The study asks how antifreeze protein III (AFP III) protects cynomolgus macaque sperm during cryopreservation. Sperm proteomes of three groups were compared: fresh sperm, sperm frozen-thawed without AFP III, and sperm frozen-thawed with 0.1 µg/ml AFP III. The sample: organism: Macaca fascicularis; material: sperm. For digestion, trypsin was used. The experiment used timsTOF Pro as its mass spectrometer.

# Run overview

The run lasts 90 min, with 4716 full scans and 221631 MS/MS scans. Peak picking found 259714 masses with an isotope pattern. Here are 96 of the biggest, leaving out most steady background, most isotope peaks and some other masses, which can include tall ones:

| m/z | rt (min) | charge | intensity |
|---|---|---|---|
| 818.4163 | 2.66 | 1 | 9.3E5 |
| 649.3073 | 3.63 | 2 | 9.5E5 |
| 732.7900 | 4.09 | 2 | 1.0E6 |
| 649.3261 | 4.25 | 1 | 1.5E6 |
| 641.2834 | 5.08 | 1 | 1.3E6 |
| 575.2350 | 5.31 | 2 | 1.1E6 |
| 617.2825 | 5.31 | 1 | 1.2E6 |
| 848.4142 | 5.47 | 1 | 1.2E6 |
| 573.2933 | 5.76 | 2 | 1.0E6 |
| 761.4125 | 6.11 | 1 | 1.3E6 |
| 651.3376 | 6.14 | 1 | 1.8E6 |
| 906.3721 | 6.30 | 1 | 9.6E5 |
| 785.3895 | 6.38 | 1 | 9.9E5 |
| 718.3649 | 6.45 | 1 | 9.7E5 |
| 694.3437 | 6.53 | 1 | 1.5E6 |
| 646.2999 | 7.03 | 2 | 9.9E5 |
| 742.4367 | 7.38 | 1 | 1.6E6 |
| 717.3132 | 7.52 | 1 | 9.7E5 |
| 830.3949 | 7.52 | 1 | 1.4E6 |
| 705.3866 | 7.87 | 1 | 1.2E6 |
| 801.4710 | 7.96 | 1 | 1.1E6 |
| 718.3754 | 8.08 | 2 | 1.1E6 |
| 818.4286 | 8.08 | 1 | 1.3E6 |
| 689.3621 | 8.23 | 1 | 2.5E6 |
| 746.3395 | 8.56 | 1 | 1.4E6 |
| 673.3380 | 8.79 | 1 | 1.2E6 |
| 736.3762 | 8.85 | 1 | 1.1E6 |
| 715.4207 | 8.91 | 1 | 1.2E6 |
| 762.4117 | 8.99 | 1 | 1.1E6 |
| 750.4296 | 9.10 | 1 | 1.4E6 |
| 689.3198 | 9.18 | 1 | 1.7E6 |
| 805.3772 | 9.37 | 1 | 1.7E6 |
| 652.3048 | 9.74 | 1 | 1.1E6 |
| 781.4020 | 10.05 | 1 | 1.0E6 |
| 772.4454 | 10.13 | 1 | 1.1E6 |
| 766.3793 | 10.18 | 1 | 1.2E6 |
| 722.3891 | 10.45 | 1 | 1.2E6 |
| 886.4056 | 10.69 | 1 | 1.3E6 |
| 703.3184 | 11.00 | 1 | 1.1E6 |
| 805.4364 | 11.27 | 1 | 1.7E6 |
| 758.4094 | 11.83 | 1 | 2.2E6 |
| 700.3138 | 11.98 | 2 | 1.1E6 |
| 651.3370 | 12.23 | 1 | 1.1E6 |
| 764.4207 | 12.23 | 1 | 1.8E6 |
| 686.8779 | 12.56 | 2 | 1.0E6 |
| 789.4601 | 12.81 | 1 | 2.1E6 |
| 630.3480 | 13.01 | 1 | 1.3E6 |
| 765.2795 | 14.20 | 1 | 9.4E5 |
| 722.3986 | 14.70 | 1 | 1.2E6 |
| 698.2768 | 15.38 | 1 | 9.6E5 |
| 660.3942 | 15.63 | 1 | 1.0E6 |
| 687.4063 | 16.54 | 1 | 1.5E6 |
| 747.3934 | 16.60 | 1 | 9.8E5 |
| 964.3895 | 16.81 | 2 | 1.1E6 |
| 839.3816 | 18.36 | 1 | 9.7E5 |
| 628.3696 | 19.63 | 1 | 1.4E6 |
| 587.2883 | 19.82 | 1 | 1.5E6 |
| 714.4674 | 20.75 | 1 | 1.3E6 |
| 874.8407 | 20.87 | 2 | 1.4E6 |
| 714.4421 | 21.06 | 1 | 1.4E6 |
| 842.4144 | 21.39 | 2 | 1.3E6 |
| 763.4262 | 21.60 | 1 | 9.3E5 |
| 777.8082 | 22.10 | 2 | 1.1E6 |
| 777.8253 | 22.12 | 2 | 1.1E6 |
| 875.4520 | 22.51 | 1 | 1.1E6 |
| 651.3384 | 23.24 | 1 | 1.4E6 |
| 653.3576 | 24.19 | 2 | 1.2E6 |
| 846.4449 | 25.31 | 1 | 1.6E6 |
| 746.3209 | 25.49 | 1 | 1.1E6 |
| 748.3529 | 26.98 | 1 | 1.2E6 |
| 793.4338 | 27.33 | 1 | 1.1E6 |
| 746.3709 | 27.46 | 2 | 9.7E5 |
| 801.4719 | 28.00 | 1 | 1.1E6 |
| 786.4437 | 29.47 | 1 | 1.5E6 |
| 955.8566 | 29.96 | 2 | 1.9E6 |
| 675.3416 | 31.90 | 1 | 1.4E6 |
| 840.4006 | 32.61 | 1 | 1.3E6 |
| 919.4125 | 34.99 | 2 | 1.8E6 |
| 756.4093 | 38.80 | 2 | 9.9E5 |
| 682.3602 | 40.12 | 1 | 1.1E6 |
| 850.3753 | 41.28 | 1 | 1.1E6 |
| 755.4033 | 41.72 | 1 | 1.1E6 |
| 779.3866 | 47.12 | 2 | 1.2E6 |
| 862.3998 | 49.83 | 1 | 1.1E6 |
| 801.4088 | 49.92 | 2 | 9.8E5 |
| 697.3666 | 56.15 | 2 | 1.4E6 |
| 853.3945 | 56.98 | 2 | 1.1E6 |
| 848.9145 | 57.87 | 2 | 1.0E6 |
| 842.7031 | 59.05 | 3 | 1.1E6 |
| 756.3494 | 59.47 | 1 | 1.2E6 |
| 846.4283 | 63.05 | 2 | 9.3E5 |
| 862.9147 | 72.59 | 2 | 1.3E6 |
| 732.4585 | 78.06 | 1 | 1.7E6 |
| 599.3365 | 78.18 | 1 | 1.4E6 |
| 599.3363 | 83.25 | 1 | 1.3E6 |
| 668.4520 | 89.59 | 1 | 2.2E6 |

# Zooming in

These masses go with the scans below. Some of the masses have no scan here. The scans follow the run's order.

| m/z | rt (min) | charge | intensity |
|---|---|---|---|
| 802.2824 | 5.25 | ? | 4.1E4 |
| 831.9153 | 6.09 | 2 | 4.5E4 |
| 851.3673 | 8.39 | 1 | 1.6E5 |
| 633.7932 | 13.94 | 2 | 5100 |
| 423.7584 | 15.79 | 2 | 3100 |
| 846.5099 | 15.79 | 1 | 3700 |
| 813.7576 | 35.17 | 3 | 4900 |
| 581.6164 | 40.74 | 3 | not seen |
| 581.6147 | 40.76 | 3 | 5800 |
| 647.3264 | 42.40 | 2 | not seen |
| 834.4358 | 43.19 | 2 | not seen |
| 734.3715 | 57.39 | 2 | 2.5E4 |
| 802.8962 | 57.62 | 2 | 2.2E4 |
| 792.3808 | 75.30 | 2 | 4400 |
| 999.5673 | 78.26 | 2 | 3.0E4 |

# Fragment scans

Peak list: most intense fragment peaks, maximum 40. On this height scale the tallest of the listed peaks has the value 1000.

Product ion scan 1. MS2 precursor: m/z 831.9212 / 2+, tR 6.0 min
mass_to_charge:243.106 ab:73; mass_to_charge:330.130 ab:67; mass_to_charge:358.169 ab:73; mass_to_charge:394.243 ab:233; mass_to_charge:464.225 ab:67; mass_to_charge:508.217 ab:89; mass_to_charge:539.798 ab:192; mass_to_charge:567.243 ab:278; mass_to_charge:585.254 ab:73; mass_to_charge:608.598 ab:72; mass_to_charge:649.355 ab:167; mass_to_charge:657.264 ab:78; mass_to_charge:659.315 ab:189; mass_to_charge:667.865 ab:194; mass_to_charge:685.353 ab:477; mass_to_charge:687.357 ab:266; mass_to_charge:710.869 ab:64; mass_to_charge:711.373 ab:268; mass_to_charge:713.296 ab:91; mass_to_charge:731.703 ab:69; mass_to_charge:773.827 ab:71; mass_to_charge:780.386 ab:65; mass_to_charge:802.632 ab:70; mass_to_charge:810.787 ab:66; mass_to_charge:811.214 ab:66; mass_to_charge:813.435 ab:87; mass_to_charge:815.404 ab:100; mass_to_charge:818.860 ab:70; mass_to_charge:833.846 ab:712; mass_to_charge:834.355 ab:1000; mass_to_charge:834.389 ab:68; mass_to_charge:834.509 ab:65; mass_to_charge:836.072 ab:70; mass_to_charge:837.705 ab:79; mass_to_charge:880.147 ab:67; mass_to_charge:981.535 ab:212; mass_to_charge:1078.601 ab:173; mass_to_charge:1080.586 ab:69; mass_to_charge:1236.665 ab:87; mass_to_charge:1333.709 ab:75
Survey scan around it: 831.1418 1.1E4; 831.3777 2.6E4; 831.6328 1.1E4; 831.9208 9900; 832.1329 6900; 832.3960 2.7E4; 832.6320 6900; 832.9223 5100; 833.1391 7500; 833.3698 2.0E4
Best candidate: NQSPSAPPAKPPSTQR
Conf.: 0.90
Fragment matches: 685.35: y6 | 567.24: b6-H2O | 394.24: internal PPAK | 981.54: y9 | 539.80: y10(2+) | 1078.60: y10 | 1236.67: y12 | 1333.71: y13 | 243.11: b2 | 585.25: b6 | 710.87: y14(2+)

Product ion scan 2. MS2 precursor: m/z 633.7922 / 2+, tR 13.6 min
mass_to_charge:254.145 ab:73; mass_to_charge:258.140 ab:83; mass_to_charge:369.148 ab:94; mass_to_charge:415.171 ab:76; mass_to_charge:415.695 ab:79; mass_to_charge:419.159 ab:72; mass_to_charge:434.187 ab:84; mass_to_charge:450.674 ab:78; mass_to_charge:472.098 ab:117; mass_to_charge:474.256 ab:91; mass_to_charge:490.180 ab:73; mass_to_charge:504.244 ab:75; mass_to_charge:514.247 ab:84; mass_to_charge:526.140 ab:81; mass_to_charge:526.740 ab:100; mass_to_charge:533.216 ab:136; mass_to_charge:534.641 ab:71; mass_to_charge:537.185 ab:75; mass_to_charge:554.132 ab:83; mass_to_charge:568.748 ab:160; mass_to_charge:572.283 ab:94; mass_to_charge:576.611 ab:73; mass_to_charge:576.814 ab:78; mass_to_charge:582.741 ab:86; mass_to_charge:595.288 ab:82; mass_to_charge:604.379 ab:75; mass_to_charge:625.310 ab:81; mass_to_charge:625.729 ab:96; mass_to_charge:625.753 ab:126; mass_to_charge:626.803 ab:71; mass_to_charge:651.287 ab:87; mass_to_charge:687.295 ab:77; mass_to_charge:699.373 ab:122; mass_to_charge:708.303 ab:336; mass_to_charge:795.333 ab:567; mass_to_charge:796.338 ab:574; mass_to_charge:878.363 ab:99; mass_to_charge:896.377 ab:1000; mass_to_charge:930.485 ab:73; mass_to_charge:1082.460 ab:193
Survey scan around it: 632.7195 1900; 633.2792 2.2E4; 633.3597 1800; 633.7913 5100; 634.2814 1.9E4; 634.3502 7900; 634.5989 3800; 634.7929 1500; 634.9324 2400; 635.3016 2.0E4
Best candidate: LAWTSGTNC[Carbamidomethyl]TR
Conf.: 0.99
Fragment matches: 896.38: y8 | 796.34: y7 iso1 | 795.33: y7 | 708.30: y6 | 1082.46: y9 | 533.22: y4-NH3 | 878.36: y8-H2O | 651.29: y5

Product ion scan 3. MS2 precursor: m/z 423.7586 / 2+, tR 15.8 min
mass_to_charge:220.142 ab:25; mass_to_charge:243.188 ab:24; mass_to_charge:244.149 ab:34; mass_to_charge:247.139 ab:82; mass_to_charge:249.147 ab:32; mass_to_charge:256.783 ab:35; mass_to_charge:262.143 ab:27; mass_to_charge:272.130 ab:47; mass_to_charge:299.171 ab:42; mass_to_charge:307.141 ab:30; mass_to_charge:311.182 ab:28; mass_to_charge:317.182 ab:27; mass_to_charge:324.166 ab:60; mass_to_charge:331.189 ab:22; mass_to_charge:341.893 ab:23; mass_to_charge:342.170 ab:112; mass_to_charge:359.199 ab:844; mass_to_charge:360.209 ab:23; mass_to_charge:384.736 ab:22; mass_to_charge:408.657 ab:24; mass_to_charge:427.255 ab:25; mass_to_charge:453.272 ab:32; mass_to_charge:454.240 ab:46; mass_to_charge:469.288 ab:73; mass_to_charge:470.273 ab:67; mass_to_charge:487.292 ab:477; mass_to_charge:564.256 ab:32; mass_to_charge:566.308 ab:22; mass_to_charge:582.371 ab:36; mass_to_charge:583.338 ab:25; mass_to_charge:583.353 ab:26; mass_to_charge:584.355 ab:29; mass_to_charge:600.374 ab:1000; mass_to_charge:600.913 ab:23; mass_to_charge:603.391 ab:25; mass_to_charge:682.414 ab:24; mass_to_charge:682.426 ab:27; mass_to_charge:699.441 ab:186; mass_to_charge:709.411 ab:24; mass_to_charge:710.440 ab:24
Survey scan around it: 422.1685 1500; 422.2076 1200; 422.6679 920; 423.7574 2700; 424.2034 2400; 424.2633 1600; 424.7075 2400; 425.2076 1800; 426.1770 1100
Best candidate: FVIKPSR
Conf.: 0.98
Fragment matches: 600.37: y5 | 359.20: y3 | 487.29: y4 | 699.44: y6 | 342.17: y3-NH3 | 247.14: b2 | 244.15: y4(2+) | 583.35: y5-NH3 | 682.41: y6-NH3

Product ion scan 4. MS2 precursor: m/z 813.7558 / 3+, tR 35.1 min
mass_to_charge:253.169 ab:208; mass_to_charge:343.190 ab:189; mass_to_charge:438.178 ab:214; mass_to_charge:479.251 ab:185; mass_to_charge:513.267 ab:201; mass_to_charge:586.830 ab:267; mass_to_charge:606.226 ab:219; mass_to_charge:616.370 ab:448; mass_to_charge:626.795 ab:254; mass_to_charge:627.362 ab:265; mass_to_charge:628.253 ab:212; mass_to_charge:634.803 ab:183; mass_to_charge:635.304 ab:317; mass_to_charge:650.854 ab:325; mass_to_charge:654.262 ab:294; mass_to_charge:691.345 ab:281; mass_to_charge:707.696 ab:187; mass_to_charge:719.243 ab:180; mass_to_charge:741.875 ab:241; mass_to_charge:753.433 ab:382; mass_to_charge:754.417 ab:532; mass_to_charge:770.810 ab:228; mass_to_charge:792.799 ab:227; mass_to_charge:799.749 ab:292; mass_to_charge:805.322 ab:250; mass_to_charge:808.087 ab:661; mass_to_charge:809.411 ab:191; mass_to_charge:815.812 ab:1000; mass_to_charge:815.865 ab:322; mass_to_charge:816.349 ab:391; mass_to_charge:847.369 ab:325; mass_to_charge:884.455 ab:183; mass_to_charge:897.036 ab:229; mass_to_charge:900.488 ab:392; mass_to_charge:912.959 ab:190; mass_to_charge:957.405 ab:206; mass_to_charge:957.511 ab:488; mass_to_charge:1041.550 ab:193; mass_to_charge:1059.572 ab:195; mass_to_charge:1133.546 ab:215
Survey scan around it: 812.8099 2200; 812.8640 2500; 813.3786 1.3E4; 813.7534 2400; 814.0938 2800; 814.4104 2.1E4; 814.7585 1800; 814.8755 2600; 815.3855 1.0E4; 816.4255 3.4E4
Best candidate: LRDQIQEQEQITGFHTLAGVR
Conf.: 0.90
Fragment matches: 808.09: precursor-NH3(3+) | 754.42: b6 | 957.51: y9 | 616.37: y6 | 900.49: y8 | 753.43: y7 | 691.35: b11(2+) | 741.88: b12(2+) | 253.17: b2-NH3 | 513.27: b4 | 1041.55: y10-NH3 | 343.19: internal QIT | 479.25: y9(2+) | 634.80: b10(2+)

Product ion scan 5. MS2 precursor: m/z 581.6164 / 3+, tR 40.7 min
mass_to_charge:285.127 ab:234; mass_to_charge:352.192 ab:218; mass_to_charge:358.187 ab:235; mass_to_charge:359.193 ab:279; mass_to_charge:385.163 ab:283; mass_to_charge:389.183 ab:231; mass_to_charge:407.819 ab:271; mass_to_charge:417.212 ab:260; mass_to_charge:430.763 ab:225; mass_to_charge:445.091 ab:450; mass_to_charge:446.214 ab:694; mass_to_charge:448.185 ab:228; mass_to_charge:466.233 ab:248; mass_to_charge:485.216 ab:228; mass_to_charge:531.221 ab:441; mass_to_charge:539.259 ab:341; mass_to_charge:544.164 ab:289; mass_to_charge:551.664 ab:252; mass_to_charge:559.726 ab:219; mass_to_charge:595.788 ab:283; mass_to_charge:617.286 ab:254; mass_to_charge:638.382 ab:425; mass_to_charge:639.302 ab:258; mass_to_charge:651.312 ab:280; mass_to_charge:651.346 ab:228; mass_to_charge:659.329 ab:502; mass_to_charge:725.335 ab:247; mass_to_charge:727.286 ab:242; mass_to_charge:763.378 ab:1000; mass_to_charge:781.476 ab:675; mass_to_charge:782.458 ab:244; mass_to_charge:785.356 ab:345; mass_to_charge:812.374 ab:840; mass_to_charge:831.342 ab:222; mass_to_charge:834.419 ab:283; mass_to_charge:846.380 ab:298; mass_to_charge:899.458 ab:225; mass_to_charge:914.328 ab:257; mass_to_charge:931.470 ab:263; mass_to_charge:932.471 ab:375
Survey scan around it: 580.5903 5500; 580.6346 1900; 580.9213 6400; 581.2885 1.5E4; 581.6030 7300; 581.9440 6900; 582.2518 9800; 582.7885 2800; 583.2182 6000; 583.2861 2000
Best candidate: C[Pyro-carbamidomethyl]GLIKPC[Carbamidomethyl]PANHFAFK
Conf.: 0.35
Fragment matches: 763.38: y6 | 812.37: b7 | 446.21: b8-H2O(2+) | 834.42: y7 | 931.47: y8 | 725.34: b13(2+)

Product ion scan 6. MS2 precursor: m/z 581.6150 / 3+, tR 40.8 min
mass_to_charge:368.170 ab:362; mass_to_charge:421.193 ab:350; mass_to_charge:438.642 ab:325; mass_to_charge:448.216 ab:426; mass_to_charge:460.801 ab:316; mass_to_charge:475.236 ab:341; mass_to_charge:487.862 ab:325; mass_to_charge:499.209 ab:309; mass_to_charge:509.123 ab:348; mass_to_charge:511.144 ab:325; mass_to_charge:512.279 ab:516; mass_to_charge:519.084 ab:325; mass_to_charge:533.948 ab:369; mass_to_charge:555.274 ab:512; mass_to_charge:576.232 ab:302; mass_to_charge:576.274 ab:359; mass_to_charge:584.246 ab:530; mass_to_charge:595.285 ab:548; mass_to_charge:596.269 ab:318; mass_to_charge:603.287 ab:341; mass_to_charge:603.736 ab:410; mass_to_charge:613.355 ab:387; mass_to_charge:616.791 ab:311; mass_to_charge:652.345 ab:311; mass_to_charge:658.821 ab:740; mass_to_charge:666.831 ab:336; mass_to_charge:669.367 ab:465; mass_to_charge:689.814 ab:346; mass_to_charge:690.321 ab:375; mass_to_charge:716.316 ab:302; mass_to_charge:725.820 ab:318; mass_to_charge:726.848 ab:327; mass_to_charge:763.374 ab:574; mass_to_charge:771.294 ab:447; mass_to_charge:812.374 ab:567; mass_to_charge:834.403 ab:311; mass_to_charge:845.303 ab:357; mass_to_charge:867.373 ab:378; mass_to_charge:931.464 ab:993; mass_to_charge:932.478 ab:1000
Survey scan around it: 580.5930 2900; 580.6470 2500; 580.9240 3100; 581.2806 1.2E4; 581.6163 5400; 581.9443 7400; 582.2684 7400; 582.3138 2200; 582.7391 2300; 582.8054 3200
Best candidate: C[Pyro-carbamidomethyl]GLIKPC[Carbamidomethyl]PANHFAFK
Conf.: 0.35
Fragment matches: 931.46: y8 | 658.82: y11(2+) | 763.37: y6 | 812.37: b7 | 512.28: y4 | 690.32: b12(2+) iso1 | 533.95: y14(3+) | 689.81: b12(2+) | 652.35: b6 | 834.40: y7 | 716.32: b13-H2O(2+)

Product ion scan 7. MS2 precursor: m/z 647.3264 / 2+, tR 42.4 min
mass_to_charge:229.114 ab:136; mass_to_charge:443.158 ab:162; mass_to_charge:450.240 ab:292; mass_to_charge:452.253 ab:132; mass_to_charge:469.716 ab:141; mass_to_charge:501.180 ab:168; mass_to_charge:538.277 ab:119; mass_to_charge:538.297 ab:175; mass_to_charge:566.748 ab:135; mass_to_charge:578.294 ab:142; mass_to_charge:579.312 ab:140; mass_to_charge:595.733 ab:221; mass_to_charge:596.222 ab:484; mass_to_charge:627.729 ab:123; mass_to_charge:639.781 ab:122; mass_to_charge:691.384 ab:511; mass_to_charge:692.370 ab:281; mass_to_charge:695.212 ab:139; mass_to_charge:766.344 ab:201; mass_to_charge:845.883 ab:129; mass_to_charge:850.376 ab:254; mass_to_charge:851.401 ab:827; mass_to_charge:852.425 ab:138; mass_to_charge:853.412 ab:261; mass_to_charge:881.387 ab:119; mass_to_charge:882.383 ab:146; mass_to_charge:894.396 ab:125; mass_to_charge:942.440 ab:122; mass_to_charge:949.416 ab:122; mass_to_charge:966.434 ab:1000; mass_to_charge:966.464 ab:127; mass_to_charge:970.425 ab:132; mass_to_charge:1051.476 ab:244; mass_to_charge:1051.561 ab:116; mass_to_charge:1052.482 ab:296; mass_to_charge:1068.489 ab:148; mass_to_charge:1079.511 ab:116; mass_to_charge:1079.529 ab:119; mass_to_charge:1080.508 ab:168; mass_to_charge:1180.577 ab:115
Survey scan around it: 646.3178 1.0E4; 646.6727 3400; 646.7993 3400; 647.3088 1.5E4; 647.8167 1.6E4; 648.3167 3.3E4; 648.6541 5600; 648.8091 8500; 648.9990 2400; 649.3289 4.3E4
Best candidate: LTIDC[Carbamidomethyl]LQFQR
Conf.: 0.99
Fragment matches: 966.43: y7 | 851.40: y6 | 691.38: y5 | 450.24: y3 | 578.29: y4 | 949.42: y7-NH3 | 1079.53: y8 | 1180.58: y9

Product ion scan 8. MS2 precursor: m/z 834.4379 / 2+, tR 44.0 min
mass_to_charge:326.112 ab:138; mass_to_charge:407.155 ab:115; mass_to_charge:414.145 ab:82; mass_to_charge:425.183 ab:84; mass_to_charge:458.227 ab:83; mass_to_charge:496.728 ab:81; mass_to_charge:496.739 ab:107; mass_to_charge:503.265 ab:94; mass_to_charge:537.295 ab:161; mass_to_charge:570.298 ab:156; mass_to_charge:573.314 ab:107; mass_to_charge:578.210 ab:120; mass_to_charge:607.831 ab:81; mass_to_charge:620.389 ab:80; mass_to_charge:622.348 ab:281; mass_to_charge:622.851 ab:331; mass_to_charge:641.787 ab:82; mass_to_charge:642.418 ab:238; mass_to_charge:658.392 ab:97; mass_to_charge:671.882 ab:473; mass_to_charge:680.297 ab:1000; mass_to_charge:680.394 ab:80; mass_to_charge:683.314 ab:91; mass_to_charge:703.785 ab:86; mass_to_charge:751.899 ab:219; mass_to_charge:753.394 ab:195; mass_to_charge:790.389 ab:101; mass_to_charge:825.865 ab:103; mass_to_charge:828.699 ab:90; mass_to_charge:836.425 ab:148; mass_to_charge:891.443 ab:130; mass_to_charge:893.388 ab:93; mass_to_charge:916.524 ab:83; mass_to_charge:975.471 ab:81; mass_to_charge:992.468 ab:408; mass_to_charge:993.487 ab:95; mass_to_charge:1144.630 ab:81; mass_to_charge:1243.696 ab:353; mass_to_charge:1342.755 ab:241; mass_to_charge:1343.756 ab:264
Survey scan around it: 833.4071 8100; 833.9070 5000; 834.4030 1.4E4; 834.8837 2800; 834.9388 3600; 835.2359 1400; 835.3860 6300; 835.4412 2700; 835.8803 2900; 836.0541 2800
Best candidate: KPKPPAPEDLAVVC[Carbamidomethyl]F
Conf.: 0.80
Fragment matches: 671.88: b13(2+) | 1243.70: b12 | 622.85: b12(2+) iso1 | 622.35: b12(2+) | 1343.76: b13 iso1 | 1342.76: b13 | 751.90: b14(2+) | 537.30: b10(2+) | 326.11: y2 | 425.18: y3 | 1144.63: b11

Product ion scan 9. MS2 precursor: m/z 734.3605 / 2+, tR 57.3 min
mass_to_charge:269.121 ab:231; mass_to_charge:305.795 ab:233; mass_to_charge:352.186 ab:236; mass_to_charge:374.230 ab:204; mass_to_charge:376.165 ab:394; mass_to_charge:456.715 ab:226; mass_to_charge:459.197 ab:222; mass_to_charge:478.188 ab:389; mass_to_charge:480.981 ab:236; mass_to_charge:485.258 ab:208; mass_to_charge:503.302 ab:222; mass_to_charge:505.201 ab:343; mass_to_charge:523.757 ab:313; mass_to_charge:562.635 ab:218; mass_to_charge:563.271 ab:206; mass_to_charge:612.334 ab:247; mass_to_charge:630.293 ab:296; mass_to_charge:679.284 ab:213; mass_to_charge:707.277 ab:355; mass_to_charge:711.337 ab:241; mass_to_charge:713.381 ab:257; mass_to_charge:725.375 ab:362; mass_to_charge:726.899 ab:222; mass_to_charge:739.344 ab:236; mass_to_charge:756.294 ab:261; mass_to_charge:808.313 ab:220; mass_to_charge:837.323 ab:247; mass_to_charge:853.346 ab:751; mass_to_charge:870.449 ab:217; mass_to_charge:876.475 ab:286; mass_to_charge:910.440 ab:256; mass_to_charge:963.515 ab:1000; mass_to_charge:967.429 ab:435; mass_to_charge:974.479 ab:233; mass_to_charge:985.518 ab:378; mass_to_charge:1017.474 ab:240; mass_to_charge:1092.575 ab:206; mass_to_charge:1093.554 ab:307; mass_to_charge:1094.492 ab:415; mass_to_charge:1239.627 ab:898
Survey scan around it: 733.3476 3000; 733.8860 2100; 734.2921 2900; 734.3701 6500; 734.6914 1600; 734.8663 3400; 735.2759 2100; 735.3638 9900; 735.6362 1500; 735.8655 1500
Best candidate: PMFESNFIQINK
Conf.: 0.90
Fragment matches: 963.52: y8 | 1239.63: y10 | 853.35: b7 | 1094.49: b9 | 376.17: b3 | 478.19: internal FESN | 505.20: b4 | 876.48: y7 | 1092.58: y9 | 374.23: y3

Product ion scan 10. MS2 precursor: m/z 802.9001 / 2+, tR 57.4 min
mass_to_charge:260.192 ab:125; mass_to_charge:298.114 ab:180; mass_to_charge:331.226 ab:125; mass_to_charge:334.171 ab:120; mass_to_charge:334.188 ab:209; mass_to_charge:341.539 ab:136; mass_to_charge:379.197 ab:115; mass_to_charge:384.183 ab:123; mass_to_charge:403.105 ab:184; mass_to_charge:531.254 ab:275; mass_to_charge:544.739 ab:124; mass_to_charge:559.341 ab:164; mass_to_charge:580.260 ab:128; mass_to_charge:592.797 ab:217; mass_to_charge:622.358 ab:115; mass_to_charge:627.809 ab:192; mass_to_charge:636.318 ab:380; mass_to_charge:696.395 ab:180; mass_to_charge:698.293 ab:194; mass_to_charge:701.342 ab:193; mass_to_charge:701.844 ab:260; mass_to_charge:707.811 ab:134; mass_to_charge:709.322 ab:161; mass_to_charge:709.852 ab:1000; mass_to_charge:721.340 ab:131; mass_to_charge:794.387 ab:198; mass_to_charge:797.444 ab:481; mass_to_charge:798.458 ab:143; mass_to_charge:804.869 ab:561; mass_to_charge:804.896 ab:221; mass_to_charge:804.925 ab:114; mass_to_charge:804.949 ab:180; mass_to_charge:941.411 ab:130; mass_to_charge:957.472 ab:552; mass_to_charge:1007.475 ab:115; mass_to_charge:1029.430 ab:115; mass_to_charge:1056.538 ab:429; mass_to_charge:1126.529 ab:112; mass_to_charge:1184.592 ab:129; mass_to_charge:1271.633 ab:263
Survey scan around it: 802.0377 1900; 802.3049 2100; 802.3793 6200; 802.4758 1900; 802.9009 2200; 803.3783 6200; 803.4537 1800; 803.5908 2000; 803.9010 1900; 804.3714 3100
Best candidate: SVFSQVC[Carbamidomethyl]THLDALK
Conf.: 0.99
Fragment matches: 709.85: y12(2+) | 957.47: y8 | 797.44: y7 | 1056.54: y9 | 636.32: y11(2+) | 531.25: b5-H2O | 1271.63: y11 | 701.84: y12-NH3(2+) iso1 | 592.80: y10(2+) | 794.39: precursor-NH3(2+) | 701.34: y12-NH3(2+) | 627.81: y11-NH3(2+) | 696.40: y6 | 559.34: y5 | 721.34: b13-NH3(2+) | 1184.59: y10 | 260.19: y2 | 331.23: y3 | 334.17: b3 | 1029.43: b9-NH3

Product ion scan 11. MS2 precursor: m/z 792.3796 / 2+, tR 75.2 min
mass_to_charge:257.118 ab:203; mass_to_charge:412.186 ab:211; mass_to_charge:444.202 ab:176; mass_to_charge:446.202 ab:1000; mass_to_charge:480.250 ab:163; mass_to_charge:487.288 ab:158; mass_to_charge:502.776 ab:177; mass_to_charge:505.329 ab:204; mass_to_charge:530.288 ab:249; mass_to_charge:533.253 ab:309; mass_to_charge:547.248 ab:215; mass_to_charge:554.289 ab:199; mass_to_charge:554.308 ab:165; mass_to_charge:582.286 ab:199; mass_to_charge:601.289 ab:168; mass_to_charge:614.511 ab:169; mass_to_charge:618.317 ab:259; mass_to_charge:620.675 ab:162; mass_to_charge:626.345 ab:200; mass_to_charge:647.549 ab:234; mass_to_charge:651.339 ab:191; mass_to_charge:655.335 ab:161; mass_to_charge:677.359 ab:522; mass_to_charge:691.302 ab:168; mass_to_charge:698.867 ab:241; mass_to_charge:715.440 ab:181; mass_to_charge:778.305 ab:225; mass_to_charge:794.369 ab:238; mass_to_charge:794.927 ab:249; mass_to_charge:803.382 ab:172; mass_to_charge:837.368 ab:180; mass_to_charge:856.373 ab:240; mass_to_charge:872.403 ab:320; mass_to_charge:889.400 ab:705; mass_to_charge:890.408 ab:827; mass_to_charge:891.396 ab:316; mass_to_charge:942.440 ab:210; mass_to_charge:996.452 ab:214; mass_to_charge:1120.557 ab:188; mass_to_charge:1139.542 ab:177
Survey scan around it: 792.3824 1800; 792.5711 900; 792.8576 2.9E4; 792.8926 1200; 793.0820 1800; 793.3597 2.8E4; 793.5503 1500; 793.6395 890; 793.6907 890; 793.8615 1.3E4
Best candidate: YFTLGLPTGSTPLGC[Carbamidomethyl]
Conf.: 0.90
Fragment matches: 446.20: y4 | 889.40: y9 | 677.36: b6-H2O | 547.25: y5 | 412.19: b3 | 554.29: a5 | 582.29: b5 | 1120.56: b11-H2O | 444.20: internal PTGST | 691.30: y7

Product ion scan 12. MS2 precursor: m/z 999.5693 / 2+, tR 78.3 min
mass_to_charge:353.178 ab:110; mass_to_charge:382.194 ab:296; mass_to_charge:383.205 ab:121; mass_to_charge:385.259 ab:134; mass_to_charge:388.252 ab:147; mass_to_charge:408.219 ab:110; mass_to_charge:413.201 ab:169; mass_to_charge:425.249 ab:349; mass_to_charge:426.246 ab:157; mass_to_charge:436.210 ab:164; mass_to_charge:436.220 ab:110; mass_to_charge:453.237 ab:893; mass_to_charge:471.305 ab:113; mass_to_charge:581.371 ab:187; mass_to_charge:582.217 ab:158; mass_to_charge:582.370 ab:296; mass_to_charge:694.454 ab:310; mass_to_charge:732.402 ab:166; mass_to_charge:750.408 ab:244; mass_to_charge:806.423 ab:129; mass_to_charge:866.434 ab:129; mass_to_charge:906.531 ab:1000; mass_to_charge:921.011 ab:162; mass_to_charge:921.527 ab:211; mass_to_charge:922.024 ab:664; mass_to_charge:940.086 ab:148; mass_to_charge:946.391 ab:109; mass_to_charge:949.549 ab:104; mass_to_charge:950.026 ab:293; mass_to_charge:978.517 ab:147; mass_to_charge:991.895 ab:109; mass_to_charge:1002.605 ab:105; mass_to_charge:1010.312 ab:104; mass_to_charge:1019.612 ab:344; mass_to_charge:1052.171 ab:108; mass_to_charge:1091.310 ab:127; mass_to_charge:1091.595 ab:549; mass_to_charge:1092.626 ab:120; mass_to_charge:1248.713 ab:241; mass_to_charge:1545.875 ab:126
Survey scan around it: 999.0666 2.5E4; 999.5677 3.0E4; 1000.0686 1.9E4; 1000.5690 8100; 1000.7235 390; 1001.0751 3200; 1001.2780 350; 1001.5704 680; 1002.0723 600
Best candidate: no confident match

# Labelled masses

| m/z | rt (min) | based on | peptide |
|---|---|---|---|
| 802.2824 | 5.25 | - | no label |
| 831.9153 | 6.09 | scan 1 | NQSPSAPPAKPPSTQR |
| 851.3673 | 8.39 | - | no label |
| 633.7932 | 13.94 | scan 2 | LAWTSGTNC[Carbamidomethyl]TR |
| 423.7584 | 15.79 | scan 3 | FVIKPSR |
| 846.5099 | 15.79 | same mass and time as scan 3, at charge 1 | FVIKPSR |
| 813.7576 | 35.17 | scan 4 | LRDQIQEQEQITGFHTLAGVR |
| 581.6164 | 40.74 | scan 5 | C[Pyro-carbamidomethyl]GLIKPC[Carbamidomethyl]PANHFAFK (only a guess) |
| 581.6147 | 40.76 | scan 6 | C[Pyro-carbamidomethyl]GLIKPC[Carbamidomethyl]PANHFAFK (only a guess) |
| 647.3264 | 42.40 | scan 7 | LTIDC[Carbamidomethyl]LQFQR |
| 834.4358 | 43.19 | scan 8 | KPKPPAPEDLAVVC[Carbamidomethyl]F (uncertain) |
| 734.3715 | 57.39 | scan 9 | PMFESNFIQINK |
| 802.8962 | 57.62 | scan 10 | SVFSQVC[Carbamidomethyl]THLDALK |
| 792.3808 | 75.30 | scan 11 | YFTLGLPTGSTPLGC[Carbamidomethyl] |
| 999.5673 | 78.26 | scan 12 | no label |